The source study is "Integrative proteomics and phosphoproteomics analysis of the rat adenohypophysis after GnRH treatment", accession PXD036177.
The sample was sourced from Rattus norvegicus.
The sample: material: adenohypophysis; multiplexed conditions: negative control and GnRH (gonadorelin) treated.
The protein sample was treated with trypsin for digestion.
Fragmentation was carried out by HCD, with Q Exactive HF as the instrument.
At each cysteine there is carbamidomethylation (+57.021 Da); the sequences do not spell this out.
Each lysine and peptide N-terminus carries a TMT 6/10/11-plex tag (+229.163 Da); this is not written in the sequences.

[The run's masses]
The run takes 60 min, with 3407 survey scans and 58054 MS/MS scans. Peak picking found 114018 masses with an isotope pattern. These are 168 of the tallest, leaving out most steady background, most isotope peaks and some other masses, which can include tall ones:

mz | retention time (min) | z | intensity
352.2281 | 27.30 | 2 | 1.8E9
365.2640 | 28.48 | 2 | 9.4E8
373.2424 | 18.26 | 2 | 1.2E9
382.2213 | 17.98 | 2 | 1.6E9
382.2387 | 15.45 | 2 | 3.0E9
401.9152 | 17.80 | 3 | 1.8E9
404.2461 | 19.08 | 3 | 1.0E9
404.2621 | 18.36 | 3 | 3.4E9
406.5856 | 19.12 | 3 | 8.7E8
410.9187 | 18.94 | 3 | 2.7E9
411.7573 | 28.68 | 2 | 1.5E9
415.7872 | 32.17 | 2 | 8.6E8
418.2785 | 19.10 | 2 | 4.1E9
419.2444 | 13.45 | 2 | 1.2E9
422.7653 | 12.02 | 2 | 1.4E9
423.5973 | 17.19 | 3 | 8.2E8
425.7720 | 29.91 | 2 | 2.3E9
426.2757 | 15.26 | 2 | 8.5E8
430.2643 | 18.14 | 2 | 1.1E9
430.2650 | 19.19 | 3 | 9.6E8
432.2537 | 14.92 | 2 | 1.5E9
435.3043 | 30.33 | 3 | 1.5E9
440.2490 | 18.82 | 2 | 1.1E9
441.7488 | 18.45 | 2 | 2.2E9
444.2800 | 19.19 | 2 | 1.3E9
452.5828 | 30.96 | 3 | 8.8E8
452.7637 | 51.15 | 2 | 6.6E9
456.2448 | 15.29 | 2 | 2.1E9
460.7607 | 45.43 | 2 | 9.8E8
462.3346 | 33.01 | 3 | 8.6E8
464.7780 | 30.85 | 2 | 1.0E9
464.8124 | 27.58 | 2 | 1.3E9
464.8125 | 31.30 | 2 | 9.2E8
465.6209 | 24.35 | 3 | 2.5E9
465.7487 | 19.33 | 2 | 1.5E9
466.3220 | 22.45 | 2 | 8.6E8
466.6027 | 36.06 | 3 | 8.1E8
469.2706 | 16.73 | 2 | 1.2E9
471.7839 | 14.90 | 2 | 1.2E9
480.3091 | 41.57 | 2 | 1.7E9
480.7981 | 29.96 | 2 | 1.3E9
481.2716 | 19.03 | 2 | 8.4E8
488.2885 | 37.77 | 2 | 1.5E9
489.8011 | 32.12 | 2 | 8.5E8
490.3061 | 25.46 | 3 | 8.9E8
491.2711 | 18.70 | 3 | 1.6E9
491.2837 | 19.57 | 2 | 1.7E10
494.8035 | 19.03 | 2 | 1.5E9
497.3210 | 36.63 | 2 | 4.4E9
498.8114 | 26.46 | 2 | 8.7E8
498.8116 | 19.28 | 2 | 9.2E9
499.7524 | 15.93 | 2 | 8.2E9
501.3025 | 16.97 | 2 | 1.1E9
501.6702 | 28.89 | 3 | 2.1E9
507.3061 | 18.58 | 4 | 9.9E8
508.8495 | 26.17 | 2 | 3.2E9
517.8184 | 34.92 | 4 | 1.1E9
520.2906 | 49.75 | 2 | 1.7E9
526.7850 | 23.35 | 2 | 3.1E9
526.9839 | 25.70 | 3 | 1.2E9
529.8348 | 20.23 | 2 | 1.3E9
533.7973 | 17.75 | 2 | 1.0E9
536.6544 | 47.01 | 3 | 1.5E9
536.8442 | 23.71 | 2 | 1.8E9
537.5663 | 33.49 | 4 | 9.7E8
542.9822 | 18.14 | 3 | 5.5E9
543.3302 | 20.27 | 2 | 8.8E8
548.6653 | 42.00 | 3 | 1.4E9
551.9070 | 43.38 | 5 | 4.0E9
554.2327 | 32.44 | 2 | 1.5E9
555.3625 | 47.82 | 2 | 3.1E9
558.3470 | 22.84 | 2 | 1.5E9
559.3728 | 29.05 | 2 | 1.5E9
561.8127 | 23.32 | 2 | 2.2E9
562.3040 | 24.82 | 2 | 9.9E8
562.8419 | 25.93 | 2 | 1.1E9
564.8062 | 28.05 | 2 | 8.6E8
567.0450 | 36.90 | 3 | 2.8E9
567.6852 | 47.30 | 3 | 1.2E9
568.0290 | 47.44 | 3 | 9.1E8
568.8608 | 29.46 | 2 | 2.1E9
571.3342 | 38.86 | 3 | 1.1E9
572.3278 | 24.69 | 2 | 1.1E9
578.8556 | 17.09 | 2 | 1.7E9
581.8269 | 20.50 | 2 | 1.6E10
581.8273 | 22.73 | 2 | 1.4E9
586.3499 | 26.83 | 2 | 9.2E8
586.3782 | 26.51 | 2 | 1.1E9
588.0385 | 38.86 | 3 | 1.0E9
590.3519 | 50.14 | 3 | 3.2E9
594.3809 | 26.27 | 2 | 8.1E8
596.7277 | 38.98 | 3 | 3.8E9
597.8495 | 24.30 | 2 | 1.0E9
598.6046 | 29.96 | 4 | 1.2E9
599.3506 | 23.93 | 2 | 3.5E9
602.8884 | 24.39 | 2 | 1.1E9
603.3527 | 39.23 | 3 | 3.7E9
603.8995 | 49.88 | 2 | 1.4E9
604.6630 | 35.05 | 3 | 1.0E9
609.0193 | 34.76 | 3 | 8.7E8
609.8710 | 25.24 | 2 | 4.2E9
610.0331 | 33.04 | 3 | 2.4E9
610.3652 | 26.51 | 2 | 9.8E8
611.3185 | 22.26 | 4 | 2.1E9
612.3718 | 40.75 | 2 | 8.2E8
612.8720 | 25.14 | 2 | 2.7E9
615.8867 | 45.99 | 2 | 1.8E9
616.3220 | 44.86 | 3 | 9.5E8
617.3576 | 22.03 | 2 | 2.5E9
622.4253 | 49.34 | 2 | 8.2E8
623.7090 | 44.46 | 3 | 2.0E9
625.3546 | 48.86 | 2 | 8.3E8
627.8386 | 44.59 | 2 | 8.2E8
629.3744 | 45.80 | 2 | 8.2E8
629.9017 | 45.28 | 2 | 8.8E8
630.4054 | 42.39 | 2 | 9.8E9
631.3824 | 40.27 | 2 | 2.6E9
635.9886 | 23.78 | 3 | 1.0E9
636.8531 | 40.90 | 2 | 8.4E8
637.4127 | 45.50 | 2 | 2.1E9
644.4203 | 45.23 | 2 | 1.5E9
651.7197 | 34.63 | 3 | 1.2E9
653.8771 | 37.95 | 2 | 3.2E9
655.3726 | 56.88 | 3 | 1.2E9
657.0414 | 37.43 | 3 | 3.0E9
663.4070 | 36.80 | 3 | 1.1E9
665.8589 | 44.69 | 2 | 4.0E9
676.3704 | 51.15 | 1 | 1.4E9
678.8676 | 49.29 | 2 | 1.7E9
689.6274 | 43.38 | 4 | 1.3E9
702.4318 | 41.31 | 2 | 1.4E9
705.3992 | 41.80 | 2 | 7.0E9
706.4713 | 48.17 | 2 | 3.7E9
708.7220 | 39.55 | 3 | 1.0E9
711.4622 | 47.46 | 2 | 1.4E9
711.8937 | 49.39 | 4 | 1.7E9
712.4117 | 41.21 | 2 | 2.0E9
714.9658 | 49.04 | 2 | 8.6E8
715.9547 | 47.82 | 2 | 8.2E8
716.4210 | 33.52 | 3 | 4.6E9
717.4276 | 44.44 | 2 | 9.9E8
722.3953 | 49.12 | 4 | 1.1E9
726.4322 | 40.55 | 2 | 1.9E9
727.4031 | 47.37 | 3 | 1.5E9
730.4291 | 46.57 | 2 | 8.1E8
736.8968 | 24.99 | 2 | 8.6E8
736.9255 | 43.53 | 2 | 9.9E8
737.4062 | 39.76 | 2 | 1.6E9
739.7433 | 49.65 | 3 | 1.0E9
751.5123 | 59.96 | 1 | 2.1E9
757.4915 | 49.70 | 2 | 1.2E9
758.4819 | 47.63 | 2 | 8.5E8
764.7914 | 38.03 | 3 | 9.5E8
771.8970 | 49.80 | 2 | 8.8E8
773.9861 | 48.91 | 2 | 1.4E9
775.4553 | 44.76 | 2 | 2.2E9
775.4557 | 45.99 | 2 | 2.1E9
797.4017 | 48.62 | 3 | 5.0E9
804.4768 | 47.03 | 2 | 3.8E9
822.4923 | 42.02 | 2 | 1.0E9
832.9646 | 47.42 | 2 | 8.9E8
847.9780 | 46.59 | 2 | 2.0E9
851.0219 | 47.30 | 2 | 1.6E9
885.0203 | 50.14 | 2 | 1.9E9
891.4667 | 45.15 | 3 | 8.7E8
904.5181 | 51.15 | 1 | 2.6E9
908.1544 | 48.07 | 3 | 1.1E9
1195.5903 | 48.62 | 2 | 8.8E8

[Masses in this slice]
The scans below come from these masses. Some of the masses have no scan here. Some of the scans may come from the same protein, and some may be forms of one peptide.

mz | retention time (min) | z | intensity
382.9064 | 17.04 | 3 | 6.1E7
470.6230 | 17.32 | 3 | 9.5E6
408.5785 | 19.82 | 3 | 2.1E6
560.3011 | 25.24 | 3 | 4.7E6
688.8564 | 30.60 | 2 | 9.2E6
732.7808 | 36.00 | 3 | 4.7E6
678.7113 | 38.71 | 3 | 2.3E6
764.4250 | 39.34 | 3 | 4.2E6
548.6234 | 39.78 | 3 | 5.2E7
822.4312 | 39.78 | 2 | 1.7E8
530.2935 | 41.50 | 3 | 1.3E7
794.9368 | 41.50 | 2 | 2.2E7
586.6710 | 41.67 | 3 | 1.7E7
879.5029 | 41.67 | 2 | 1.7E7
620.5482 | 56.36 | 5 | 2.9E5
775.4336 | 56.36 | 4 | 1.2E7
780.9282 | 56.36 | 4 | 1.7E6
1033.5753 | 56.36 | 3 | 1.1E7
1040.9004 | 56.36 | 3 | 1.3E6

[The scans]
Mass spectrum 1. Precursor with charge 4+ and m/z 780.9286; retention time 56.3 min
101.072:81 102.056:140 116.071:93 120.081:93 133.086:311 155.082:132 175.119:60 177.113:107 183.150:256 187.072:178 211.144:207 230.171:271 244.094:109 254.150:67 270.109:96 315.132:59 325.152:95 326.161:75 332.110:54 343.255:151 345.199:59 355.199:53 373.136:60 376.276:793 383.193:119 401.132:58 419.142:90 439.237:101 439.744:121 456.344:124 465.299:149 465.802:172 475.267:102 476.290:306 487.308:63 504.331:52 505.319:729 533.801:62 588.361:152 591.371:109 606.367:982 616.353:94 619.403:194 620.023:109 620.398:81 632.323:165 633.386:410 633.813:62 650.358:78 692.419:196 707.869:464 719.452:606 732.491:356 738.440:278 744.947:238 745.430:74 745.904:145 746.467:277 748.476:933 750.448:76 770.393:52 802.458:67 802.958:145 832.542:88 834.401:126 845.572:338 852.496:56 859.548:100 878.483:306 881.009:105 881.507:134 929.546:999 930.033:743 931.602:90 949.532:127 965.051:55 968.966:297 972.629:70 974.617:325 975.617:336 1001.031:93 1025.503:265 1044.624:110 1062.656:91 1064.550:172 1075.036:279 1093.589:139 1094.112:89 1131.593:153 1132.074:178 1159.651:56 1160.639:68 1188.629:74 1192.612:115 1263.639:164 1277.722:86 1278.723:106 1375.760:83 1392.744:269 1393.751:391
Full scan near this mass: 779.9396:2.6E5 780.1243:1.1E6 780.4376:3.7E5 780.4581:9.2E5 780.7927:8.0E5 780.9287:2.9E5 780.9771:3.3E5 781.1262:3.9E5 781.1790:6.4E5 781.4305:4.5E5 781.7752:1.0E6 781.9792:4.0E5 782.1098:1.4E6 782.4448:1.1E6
Fragment ions: 376.276 y(1) +K, 505.319 y(2) +E, 633.386 y(3) +Q, 746.467 y(4) +L, 859.548 y(5) +L, 972.629 y(6) +L, 802.958 y(12)++, 852.496 y(13)++ +V, 881.009 y(14)++ +G, 965.051 y(16)++ +AP, 343.255 b(1) +I, 591.371 b(3) +TF, 692.419 b(4) +T, 878.483 b(6) +GE, 949.532 b(7) +A, 1064.550 b(8) +D, 1192.612 b(9) +Q, 1263.639 b(10) +A, 487.308 y(2)-H2O, 616.353 y(3)-NH3, 254.150 PGV internal, 270.109 PGD internal, 315.132 ADQ internal, 373.136 GEAD internal, 383.193 PGDI internal, 101.072 imm(Q), 102.056 imm(E), 120.081 imm(F), 230.171 cleaved tag, 881.507 y(14)++ 13C
Matches:
#1 ITFTGEADQAPGVEPGDIVLLLQEK with a sodium ion in place of a proton (+21.982 Da); the site is not settled (0.90)
From: a variant or close relative of DnaJ homolog subfamily A member 2 (Dnaja2, O35824)

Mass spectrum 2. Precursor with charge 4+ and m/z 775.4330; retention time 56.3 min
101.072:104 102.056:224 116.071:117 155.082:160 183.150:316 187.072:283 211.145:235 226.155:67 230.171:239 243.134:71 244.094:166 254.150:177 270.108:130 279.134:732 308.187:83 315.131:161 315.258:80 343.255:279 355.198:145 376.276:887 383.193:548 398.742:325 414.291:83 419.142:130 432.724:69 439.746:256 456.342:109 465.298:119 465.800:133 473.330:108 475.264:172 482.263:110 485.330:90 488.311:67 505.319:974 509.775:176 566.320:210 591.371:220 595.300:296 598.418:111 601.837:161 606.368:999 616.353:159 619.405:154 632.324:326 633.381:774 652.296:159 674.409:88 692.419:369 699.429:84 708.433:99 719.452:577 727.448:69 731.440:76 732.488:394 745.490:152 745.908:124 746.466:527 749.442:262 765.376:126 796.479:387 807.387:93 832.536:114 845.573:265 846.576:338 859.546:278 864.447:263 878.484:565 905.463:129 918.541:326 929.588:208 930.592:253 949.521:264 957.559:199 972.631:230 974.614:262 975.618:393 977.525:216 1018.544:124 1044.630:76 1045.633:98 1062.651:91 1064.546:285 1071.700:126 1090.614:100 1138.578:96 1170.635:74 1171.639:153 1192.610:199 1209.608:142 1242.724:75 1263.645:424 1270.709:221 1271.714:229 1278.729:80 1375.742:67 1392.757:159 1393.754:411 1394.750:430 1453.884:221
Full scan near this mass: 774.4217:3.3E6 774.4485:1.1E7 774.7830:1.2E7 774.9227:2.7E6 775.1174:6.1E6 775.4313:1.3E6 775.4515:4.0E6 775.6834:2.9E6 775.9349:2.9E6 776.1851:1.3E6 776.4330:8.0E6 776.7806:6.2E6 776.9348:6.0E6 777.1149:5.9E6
Against scan 1, the neutral mass is about 21.98 Da lighter. Recurring here: that scan's b(9), b(10), y(1), y(2), y(3), y(4), y(5) and y(6).
Fragment ions: 376.276 y(1) +K, 505.319 y(2) +E, 633.381 y(3) +Q, 746.466 y(4) +L, 859.546 y(5) +L, 972.631 y(6) +L, 1071.700 y(7) +V, 1453.884 y(11), 727.448 y(11)++, 918.541 y(15)++, 343.255 b(1) +I, 591.371 b(3) +TF, 692.419 b(4) +T, 749.442 b(5) +G, 878.484 b(6) +E, 949.521 b(7) +A, 1064.546 b(8) +D, 1192.610 b(9) +Q, 1263.645 b(10) +A, 616.353 y(3)-NH3, 308.187 y(3)-H2O++, 674.409 b(4)-H2O, 315.258 a(1), 254.150 PGV internal, 270.108 PGD internal, 315.131 ADQ internal, 383.193 PGVE internal, 482.263 PGDIV internal, 101.072 imm(Q), 102.056 imm(E), 230.171 cleaved tag
Matches:
#1 ITFTGEADQAPGVEPGDIVLLLQEK (0.99)
From: a variant or close relative of DnaJ homolog subfamily A member 2 (Dnaja2, O35824)
Probably mixed in: LLYLLESTDDPIITEK, charge 3, m/z 774.45; its peaks: 456.342 b(2), 606.368 y(3), 619.405 b(3), 719.452 y(4), 732.488 b(4), 832.536 y(5), 845.573 b(5), 929.588 y(6), 974.614 b(6), 1392.757 b(10)

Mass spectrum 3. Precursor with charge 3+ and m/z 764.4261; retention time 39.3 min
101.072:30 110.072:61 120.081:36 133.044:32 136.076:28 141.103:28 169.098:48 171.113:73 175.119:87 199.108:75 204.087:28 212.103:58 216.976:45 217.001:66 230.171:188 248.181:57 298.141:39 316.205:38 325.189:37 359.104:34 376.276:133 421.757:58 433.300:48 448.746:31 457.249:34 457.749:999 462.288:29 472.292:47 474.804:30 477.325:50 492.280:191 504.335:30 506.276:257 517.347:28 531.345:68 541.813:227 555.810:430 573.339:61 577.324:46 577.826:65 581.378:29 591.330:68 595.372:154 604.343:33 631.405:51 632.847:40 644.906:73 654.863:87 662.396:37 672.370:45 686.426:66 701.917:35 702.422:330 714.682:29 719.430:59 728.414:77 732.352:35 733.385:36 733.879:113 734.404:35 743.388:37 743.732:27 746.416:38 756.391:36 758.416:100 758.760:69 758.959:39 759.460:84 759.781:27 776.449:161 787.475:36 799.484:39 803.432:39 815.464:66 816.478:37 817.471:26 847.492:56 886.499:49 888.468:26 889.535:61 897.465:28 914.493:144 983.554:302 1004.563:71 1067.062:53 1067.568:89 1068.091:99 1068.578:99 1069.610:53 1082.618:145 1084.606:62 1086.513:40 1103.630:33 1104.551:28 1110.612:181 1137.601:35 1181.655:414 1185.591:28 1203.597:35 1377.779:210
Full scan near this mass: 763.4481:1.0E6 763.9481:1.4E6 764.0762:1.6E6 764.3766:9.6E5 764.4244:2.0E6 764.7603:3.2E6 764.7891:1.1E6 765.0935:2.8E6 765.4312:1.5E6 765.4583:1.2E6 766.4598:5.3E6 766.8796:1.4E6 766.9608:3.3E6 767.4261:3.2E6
Fragment ions: 175.119 y(1) +R, 472.292 y(4) +SPI, 573.339 y(5) +T, 686.426 y(6) +L, 815.464 y(7) +E, 886.499 y(8) +A, 983.554 y(9) +P, 492.280 y(9)++, 1084.606 y(10) +T, 1181.655 y(11) +P, 591.330 y(11)++, 1377.779 y(13) +PV, 914.493 b(6), 457.749 b(6)++, 506.276 b(7)++ +P, 1110.612 b(8) +V, 555.810 b(8)++, 604.343 b(9)++ +P, 654.863 b(10)++ +T, 803.432 b(13)++ +PAE, 1067.568 y(10)-NH3, 897.465 b(6)-NH3, 448.746 b(6)-H2O++, 1082.618 a(8), 758.416 p-H2O+++, 758.760 p-NH3+++, 141.103 PA-CO internal, 169.098 PA internal, 171.113 PT-CO internal, 199.108 PT internal, 298.141 PAE internal, 101.072 imm(Q), 230.171 cleaved tag, 1068.578 y(10)-NH3 13C
Matches:
#1 RVGEQDPVPTPAELTSPIR (0.99)
From: RCG57450 (rCG_57450, A6JH59)

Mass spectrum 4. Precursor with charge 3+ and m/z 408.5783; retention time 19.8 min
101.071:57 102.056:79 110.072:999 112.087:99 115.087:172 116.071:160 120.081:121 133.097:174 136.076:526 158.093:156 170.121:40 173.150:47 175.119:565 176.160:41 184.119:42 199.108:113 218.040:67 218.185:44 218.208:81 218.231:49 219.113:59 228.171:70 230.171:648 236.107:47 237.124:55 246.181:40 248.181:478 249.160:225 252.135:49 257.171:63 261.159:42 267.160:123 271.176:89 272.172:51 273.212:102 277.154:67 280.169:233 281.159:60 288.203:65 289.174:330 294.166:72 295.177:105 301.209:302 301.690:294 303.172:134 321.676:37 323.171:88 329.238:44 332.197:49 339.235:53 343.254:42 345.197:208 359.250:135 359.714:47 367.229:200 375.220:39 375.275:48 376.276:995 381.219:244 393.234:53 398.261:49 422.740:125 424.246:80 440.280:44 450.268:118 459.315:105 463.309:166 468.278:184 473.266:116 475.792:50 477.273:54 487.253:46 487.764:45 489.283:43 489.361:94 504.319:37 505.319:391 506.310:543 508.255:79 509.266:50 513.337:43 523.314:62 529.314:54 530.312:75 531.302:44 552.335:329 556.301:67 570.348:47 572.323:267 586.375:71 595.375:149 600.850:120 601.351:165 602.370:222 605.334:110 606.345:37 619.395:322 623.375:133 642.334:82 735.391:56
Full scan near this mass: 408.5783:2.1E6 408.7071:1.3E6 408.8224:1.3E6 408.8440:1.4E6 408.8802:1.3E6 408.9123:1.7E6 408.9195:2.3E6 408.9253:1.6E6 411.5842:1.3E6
Fragment ions: 175.119 y(1) +R, 288.203 y(2) +L, 506.310 y(4) +FA, 619.395 y(5) +L, 367.229 b(1) +H, 184.119 b(1)++, 468.278 b(2) +T, 605.334 b(3) +H, 303.172 b(3)++, 359.714 b(4)++ +L, 158.093 y(1)-NH3, 271.176 y(2)-NH3, 489.283 y(4)-NH3, 602.370 y(5)-NH3, 301.690 y(5)-NH3++, 450.268 b(2)-H2O, 294.166 b(3)-H2O++, 424.246 b(5)-H2O++, 339.235 a(1), 440.280 a(2), 332.197 LFA internal, 110.072 imm(H), 112.087 imm(R-NH3), 120.081 imm(F), 230.171 cleaved tag
Matches:
#1 HTHLFALR (0.98)
From: T-kininogen 1 (Map1, P01048)

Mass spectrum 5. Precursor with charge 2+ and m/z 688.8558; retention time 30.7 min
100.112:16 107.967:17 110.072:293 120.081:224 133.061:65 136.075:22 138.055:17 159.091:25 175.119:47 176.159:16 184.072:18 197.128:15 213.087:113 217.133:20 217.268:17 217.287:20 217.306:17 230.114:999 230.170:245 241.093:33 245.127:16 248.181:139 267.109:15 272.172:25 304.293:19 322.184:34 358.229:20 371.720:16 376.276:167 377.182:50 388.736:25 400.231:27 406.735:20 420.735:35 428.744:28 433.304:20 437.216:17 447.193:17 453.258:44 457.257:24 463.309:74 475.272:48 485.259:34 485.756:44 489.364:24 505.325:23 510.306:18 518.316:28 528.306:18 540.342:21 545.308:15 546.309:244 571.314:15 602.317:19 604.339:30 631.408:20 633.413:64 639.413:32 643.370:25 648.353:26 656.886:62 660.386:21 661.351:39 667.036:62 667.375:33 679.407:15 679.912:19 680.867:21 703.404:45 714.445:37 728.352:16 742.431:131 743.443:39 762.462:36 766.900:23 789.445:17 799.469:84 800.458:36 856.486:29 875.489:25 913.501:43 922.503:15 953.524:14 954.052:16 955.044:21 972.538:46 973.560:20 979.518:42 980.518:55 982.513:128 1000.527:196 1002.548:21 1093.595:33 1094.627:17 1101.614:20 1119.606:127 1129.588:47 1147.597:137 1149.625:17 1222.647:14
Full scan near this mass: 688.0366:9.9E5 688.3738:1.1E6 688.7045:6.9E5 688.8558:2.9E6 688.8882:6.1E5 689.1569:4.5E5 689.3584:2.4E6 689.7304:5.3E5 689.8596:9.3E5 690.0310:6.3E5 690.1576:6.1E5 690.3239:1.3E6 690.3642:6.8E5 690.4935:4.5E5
Fragment ions: 133.061 y(1) +N, 230.114 y(2) +P, 377.182 y(3) +F, 475.272 b(3) +GST, 546.309 b(4) +A, 742.431 b(6) +PV, 913.501 b(9) +GGG, 1000.527 b(10) +S, 1147.597 b(11) +F, 213.087 y(2)-NH3, 447.193 y(4)-NH3, 457.257 b(3)-H2O, 982.513 b(10)-H2O, 1129.588 b(11)-H2O, 518.316 a(4), 972.538 a(10), 1119.606 a(11), 197.128 PV internal, 217.133 FP-CO internal, 245.127 FP internal, 120.081 imm(F), 230.170 cleaved tag
Matches:
#1 GSTAPVGGGSFPN (0.99)
From: Protein disulfide-isomerase A6 (Pdia6, Q63081)

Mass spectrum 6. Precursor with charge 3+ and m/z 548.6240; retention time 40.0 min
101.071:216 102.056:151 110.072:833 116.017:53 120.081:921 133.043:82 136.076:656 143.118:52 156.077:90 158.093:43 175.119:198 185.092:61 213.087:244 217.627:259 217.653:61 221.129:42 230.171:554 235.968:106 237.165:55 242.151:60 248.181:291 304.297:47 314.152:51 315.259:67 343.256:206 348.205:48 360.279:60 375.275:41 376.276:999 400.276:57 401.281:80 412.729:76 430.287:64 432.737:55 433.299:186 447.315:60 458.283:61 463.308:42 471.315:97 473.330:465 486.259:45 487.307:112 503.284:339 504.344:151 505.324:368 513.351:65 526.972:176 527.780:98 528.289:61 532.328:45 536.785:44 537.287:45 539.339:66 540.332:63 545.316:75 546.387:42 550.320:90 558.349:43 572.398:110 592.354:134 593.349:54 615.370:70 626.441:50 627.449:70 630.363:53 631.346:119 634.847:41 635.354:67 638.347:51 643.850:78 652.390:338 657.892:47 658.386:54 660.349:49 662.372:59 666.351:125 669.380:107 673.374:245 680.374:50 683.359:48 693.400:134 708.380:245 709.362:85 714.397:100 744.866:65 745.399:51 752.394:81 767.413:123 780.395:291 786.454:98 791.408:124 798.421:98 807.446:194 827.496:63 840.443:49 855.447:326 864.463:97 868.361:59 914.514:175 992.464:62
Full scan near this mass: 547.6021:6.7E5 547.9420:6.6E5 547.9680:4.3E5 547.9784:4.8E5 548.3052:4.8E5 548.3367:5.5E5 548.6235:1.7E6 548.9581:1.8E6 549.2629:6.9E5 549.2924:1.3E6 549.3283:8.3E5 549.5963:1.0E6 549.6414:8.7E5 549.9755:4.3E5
Fragment ions: 376.276 y(1) +K, 505.324 y(2) +E, 652.390 y(3) +F, 767.413 y(4) +D, 864.463 y(5) +P, 432.737 y(5)++, 343.256 b(1) +L, 503.284 b(2) +C, 666.351 b(3) +Y, 780.395 b(4) +N, 992.464 b(6) +PD, 487.307 y(2)-H2O, 635.354 y(3)-NH3, 315.259 a(1), 638.347 a(3), 752.394 a(4), 102.056 imm(E), 120.081 imm(F), 133.043 imm(C(cam)), 136.076 imm(Y), 230.171 cleaved tag
Matches:
#1 LCYNPDFEK (0.99)
From: Glutathione S-transferase Mu 7 (Gstm7, P08009) (or a close relative)

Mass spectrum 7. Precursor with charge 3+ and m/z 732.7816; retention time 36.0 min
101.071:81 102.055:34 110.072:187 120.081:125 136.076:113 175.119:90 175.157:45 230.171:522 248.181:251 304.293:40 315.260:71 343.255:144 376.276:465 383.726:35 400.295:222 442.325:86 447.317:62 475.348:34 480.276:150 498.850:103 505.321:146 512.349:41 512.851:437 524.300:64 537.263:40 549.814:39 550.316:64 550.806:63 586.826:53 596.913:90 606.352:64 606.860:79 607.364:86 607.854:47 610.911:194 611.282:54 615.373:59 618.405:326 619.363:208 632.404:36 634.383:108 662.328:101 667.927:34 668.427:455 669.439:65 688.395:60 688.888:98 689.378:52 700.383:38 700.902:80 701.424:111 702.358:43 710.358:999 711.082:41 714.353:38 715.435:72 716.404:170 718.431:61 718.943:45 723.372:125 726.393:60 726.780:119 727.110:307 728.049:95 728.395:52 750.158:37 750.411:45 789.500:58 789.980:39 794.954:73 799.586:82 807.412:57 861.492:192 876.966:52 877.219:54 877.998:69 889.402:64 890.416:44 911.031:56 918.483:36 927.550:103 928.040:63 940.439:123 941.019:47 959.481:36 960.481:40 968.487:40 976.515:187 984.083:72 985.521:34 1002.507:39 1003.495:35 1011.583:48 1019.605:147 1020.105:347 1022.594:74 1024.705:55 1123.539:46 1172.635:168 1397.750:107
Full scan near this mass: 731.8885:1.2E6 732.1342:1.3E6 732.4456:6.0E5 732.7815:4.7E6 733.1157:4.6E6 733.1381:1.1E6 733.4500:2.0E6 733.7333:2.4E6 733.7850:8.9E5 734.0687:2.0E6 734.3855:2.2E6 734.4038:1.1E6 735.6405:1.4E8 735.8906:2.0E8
Fragment ions: 376.276 y(1) +K, 505.321 y(2) +E, 619.363 y(3) +N, 861.492 y(5) +EI, 976.515 y(6) +D, 1172.635 y(8) +PV, 586.826 y(8)++, 1397.750 y(10) +PQ, 877.998 y(11)++ +K, 927.550 y(12)++ +V, 343.255 b(1) +I, 442.325 b(2) +V, 799.586 b(3) +K, 400.295 b(3)++, 1024.705 b(5) +PQ, 512.851 b(5)++, 610.911 b(7)++ +PV, 668.427 b(8)++ +D, 789.500 b(10)++ +EI, 911.031 b(12)++ +NE, 959.481 y(6)-NH3, 315.260 a(1), 726.780 p-H2O+++, 727.110 p-NH3+++, 101.071 imm(Q), 102.055 imm(E), 230.171 cleaved tag, 960.481 y(6)-NH3 13C
Matches:
#1 IVKPQPVDEINEK (0.99)
From: G protein-coupled receptor associated sorting protein 3 (Gprasp3, Q71HP2)

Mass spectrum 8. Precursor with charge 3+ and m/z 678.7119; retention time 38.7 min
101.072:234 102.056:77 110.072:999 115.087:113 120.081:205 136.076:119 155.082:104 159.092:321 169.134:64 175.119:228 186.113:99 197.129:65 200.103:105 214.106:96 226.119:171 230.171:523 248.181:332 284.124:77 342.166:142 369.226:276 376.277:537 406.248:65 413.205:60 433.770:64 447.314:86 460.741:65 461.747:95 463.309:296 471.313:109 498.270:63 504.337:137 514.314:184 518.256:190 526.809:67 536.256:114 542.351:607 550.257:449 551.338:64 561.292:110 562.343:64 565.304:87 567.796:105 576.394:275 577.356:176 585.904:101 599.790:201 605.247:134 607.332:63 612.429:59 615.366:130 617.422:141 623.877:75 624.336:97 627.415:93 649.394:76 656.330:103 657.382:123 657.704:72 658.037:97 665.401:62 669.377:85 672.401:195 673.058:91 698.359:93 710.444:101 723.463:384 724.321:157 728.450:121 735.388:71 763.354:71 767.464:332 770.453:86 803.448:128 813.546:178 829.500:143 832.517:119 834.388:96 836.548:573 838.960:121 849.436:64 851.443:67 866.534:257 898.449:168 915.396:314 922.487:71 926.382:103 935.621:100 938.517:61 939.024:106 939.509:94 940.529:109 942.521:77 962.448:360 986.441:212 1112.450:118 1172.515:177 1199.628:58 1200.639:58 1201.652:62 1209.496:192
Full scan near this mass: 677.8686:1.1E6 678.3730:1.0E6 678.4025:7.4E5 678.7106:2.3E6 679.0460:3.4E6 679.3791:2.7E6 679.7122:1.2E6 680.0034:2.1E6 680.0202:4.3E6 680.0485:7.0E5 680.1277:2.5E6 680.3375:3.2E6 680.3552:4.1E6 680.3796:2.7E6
Fragment ions: 376.277 y(1) +K, 463.309 y(2) +S, 576.394 y(3) +L, 723.463 y(4) +F, 836.548 y(5) +L, 935.621 y(6) +V, 763.354 b(4), 834.388 b(5) +A, 962.448 b(6) +Q, 550.257 b(7)++ +H, 599.790 b(8)++ +V, 656.330 b(9)++ +L, 898.449 b(6)-CH4SO, 101.072 imm(Q), 102.056 imm(E), 110.072 imm(H), 120.081 imm(F), 230.171 cleaved tag
Matches:
#1 M(+15.99)EQEAQHVLFLSK (0.99)
From: Coiled-coil domain containing 137 (Ccdc137, A0A8I5Y5F8)

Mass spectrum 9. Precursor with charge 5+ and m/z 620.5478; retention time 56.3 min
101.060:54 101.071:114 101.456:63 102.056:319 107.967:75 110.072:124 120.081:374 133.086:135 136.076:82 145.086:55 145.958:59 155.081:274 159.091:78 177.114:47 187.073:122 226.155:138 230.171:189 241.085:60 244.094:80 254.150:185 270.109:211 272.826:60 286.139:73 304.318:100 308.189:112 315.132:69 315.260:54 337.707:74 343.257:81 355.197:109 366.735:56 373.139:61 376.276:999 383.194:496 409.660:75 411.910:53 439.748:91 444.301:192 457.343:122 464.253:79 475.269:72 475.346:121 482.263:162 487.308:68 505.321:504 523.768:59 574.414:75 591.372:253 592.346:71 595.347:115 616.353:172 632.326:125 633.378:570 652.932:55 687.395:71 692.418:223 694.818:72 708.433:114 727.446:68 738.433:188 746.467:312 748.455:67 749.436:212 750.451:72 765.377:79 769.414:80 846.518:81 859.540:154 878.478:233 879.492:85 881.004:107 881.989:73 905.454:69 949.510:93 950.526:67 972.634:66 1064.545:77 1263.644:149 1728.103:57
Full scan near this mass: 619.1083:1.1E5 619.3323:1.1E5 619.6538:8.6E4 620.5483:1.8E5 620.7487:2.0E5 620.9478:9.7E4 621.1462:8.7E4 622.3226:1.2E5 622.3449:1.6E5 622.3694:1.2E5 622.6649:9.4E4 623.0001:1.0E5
Same neutral mass as scan 2, at another charge and at about the same time. Shared peaks include that scan's b(10), y(1), y(2), y(3), y(4), y(5), y(6) and y(11)++.
Fragment ions: 376.276 y(1) +K, 505.321 y(2) +E, 633.378 y(3) +Q, 746.467 y(4) +L, 859.540 y(5) +L, 972.634 y(6) +L, 727.446 y(11)++, 343.257 b(1) +I, 444.301 b(2) +T, 591.372 b(3) +F, 692.418 b(4) +T, 749.436 b(5) +G, 878.478 b(6) +E, 949.510 b(7) +A, 1064.545 b(8) +D, 1263.644 b(10) +QA, 487.308 y(2)-H2O, 616.353 y(3)-NH3, 308.189 y(3)-H2O++, 315.260 a(1), 155.081 PG internal, 187.073 GE internal, 244.094 DQ internal, 254.150 PGV internal, 270.109 PGD internal, 286.139 GVE internal, 315.132 ADQ internal, 373.139 GEAD internal, 383.194 PGVE internal, 482.263 PGDIV internal, 595.347 PGDIVL internal, 101.071 imm(Q), 102.056 imm(E), 120.081 imm(F), 230.171 cleaved tag
Matches:
#1 ITFTGEADQAPGVEPGDIVLLLQEK (0.99)
From: a variant or close relative of DnaJ homolog subfamily A member 2 (Dnaja2, O35824)

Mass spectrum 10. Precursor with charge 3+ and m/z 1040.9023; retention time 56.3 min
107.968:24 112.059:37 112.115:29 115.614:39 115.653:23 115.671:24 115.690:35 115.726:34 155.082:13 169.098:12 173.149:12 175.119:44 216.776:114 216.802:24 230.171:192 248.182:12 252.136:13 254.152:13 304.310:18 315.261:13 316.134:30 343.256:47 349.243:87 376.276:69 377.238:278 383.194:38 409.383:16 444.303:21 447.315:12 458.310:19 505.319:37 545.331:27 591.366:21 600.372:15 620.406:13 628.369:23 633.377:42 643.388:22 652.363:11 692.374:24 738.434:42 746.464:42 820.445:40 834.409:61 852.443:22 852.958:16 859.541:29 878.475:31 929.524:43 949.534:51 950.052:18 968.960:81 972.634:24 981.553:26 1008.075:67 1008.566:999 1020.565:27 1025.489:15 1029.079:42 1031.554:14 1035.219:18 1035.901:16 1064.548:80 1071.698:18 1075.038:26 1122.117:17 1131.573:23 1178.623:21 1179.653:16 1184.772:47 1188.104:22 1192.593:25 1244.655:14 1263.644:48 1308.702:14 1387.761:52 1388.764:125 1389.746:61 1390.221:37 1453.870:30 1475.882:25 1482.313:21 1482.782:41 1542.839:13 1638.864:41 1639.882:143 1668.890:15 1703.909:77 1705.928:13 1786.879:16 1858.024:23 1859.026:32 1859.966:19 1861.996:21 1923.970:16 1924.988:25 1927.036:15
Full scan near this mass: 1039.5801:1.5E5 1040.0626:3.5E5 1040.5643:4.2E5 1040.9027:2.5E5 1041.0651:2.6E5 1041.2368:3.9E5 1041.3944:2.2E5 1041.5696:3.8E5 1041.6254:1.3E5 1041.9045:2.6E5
Same neutral mass as scan 1, at another charge and at about the same time. The peaks in common include that scan's b(9), b(10), y(1), y(2), y(3), y(4), y(5) and y(6).
Fragment ions: 376.276 y(1) +K, 505.319 y(2) +E, 633.377 y(3) +Q, 746.464 y(4) +L, 859.541 y(5) +L, 972.634 y(6) +L, 1071.698 y(7) +V, 1184.772 y(8) +I, 1453.870 y(11) +PGD, 1858.024 y(15), 929.524 y(15)++, 1029.079 y(17)++ +QA, 1122.117 y(19)++ +AD, 1389.746 y(24)++, 343.256 b(1) +I, 444.303 b(2) +T, 591.366 b(3) +F, 878.475 b(6) +TGE, 949.534 b(7) +A, 1064.548 b(8) +D, 1192.593 b(9) +Q, 1263.644 b(10) +A, 1020.565 y(17)-NH3++, 315.261 a(1), 1035.219 p-NH3+++, 230.171 cleaved tag, 1859.026 y(15) 13C
Matches:
#1 ITFTGEADQAPGVEPGDIVLLLQEK plus a sodium ion in place of a proton (+21.982 Da), site not determined (0.90)
From: a variant or close relative of DnaJ homolog subfamily A member 2 (Dnaja2, O35824)

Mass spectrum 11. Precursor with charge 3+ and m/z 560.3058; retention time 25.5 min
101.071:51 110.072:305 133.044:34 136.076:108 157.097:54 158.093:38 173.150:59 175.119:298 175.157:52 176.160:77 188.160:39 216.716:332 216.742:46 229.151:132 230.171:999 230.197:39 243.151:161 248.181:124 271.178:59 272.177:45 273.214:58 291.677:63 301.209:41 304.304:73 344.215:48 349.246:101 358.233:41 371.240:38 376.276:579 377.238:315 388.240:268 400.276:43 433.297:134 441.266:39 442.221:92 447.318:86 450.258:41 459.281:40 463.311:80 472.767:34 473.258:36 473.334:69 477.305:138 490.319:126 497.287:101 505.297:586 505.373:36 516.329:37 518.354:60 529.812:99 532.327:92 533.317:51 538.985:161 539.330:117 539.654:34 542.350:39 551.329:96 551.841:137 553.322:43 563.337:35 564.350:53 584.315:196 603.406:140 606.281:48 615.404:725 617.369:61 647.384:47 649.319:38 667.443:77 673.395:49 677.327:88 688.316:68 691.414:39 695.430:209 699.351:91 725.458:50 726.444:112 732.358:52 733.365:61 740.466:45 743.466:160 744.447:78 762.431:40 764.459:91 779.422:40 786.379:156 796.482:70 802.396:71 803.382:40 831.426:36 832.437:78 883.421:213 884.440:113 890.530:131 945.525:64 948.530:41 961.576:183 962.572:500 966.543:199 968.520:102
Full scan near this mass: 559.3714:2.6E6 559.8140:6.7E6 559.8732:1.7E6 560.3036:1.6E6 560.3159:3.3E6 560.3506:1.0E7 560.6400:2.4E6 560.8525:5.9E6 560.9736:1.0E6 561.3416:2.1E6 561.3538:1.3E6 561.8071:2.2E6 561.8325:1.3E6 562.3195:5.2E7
Fragment ions: 175.119 y(1) +R, 272.177 y(2) +P, 497.287 y(4) +PQ, 584.315 y(5) +S, 699.351 y(6) +D, 786.379 y(7) +S, 883.421 y(8) +P, 442.221 y(8)++, 388.240 b(2) +GT, 695.430 b(5) +PPL, 796.482 b(6) +T, 158.093 y(1)-NH3, 962.572 b(8)-H2O, 667.443 a(5), 101.071 imm(Q), 230.171 cleaved tag
Matches:
#1 GTPPLTPSDSPQPR (0.90)
From: Zinc finger CCHC domain-containing protein 8 (Zcchc8, D3ZUL8)

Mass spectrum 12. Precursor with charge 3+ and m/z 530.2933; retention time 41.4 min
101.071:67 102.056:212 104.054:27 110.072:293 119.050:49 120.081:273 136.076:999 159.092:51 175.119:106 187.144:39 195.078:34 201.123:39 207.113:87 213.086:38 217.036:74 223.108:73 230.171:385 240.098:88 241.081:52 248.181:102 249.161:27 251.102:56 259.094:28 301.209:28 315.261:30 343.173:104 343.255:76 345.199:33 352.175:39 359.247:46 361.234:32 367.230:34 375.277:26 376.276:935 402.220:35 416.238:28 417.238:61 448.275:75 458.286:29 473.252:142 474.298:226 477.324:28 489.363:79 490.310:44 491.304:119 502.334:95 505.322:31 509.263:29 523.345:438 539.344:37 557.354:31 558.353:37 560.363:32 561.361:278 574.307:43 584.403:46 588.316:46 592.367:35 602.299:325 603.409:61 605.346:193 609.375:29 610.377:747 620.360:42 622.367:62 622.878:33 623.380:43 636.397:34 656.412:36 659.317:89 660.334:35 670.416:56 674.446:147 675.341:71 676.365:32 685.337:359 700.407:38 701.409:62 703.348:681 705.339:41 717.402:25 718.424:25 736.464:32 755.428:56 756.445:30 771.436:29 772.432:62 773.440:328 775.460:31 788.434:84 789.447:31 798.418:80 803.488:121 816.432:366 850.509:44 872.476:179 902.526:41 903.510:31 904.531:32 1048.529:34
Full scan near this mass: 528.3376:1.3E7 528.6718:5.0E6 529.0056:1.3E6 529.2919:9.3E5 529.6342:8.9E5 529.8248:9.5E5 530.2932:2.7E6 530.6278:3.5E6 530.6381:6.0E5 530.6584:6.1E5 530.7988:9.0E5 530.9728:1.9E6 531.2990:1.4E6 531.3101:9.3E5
Fragment ions: 376.276 y(1) +K, 523.345 y(2) +F, 610.377 y(3) +S, 773.440 y(4) +Y, 345.199 b(1) +D, 402.220 b(2) +G, 473.252 b(3) +A, 602.299 b(4) +E, 703.348 b(5) +T, 816.432 b(6) +L, 359.247 y(1)-NH3, 592.367 y(3)-H2O, 755.428 y(4)-H2O, 685.337 b(5)-H2O, 798.418 b(6)-H2O, 574.307 a(4), 788.434 a(6), 223.108 YS-CO internal, 251.102 YS internal, 102.056 imm(E), 120.081 imm(F), 136.076 imm(Y), 230.171 cleaved tag
Matches:
#1 DGAETLYSFK (0.99)
From: T-kininogen 1 (Map1, P01048) (or a close relative)

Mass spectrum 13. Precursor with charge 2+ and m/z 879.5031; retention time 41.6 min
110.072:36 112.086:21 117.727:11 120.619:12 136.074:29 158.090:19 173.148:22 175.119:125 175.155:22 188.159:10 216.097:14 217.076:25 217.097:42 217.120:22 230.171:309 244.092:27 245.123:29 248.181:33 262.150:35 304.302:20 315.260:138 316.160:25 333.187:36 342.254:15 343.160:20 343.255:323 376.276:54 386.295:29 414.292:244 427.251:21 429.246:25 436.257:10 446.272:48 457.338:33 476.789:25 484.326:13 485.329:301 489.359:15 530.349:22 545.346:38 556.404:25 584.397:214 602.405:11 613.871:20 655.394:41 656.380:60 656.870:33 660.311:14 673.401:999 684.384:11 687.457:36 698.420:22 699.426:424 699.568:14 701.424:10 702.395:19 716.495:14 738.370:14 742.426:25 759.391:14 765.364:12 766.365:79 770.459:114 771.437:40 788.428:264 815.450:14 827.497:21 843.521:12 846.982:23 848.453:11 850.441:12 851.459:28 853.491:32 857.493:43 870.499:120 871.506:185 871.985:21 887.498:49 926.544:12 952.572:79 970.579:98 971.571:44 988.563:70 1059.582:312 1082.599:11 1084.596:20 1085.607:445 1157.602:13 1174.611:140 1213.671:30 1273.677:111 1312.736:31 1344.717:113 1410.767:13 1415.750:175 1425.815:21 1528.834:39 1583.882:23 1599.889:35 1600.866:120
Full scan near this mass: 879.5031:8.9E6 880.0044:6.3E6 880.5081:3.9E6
Fragment ions: 175.119 y(1) +R, 262.150 y(2) +S, 333.187 y(3) +A, 446.272 y(4) +L, 545.346 y(5) +V, 673.401 y(6) +Q, 788.428 y(7) +N(+0.98), 887.498 y(8) +V, 1059.582 y(10) +AT, 1174.611 y(11) +D, 1273.677 y(12) +V, 1344.717 y(13) +A, 1415.750 y(14) +A, 343.255 b(1) +L, 414.292 b(2) +A, 485.329 b(3) +A, 584.397 b(4) +V, 699.426 b(5) +D, 770.459 b(6) +A, 871.506 b(7) +T, 970.579 b(8) +V, 1085.607 b(9) +N(+0.98), 1213.671 b(10) +Q, 1312.736 b(11) +V, 1425.815 b(12) +L, 1583.882 b(14) +AS, 158.090 y(1)-NH3, 245.123 y(2)-NH3, 316.160 y(3)-NH3, 429.246 y(4)-NH3, 655.394 y(6)-H2O, 656.380 y(6)-NH3, 952.572 b(8)-H2O, 315.260 a(1), 386.295 a(2), 457.338 a(3), 556.404 a(4), 843.521 a(7), 870.499 p-H2O++, 216.097 N(+0.98)Q-CO internal, 244.092 N(+0.98)Q internal, 343.160 VN(+0.98)Q internal, 112.086 imm(R-NH3), 230.171 cleaved tag
Matches:
#1 LAAVDATVN(+0.98)QVLASR (0.99)
From: Protein disulfide-isomerase A6 (Pdia6, Q63081)

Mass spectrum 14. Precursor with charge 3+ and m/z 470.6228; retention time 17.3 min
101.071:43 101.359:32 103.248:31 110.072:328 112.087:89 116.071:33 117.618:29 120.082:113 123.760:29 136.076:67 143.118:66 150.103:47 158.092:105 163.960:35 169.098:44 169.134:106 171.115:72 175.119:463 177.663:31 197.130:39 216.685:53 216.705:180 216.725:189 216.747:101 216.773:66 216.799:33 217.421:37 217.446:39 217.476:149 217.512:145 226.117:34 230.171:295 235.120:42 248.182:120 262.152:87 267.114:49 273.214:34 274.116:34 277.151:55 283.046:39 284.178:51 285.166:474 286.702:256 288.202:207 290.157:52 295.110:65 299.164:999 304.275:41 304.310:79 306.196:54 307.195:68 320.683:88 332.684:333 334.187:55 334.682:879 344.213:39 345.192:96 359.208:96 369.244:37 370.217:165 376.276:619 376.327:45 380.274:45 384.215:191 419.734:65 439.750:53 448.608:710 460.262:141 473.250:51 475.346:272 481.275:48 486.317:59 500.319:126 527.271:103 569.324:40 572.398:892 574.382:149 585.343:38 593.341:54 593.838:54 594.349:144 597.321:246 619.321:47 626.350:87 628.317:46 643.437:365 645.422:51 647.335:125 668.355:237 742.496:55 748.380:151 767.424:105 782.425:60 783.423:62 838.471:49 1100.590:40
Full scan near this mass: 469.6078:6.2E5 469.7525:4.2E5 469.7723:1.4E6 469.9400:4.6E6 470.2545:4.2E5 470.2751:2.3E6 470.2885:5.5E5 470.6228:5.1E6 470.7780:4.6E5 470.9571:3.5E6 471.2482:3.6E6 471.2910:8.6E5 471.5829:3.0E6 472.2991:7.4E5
Fragment ions: 376.276 y(1) +K, 475.346 y(2) +V, 572.398 y(3) +P, 286.702 y(3)++, 643.437 y(4) +A, 742.496 y(5) +V, 359.208 b(1) +E, 460.262 b(2) +T, 597.321 b(3) +H, 299.164 b(3)++, 668.355 b(4) +A, 334.682 b(4)++, 767.424 b(5) +V, 384.215 b(5)++, 838.471 b(6) +A, 419.734 b(6)++, 290.157 b(3)-H2O++, 569.324 a(3), 143.118 AV-CO internal, 169.098 AP internal, 169.134 PV-CO internal, 171.115 AV internal, 197.130 PV internal, 110.072 imm(H), 230.171 cleaved tag
Matches:
#1 ETHAVAPVK (0.99)
From: Hexokinase-2 (Hk2, P27881)

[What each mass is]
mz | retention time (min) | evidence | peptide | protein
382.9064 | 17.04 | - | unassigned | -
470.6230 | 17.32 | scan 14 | ETHAVAPVK | Hk2
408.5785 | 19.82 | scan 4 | HTHLFALR | Map1
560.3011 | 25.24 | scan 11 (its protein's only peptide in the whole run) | GTPPLTPSDSPQPR | Zcchc8 (rests on one peptide)
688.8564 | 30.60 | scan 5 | GSTAPVGGGSFPN | Pdia6
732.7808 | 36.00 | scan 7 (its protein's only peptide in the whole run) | IVKPQPVDEINEK | Gprasp3 (rests on one peptide)
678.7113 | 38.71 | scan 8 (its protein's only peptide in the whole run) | M(+15.99)EQEAQHVLFLSK | Ccdc137 (rests on one peptide)
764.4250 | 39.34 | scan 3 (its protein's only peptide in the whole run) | RVGEQDPVPTPAELTSPIR | RCG57450 (A6JH59) (rests on one peptide)
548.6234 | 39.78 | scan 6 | LCYNPDFEK | Gstm7 (or a close relative)
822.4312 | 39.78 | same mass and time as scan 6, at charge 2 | LCYNPDFEK | Gstm7 (or a close relative)
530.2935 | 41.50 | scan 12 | DGAETLYSFK | Map1 (or a close relative)
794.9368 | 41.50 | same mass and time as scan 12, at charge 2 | DGAETLYSFK | Map1 (or a close relative)
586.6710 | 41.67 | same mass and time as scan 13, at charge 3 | LAAVDATVN(+0.98)QVLASR | Pdia6
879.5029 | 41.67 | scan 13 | LAAVDATVN(+0.98)QVLASR | Pdia6
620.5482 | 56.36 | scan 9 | ITFTGEADQAPGVEPGDIVLLLQEK | a variant or close relative of Dnaja2
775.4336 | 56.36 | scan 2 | ITFTGEADQAPGVEPGDIVLLLQEK | a variant or close relative of Dnaja2
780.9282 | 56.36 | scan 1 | ITFTGEADQAPGVEPGDIVLLLQEK with a sodium ion in place of a proton (+21.982 Da) (unlocalised) | a variant or close relative of Dnaja2
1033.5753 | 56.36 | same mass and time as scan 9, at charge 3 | ITFTGEADQAPGVEPGDIVLLLQEK | a variant or close relative of Dnaja2
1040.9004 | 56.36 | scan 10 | ITFTGEADQAPGVEPGDIVLLLQEK + a sodium ion in place of a proton (+21.982 Da) (site open) | a variant or close relative of Dnaja2

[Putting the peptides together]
- Scans 4 and 12: 2 peptides of T-kininogen 1 (Map1, P01048). These scans cover residues 66-75 and 172-179 of its 430 residues. 1 of the peptides could also come from a close relative.
- Scans 5 and 13: 2 peptides of Protein disulfide-isomerase A6 (Pdia6, Q63081). These scans cover residues 217-231 and 393-405 of its 440 residues.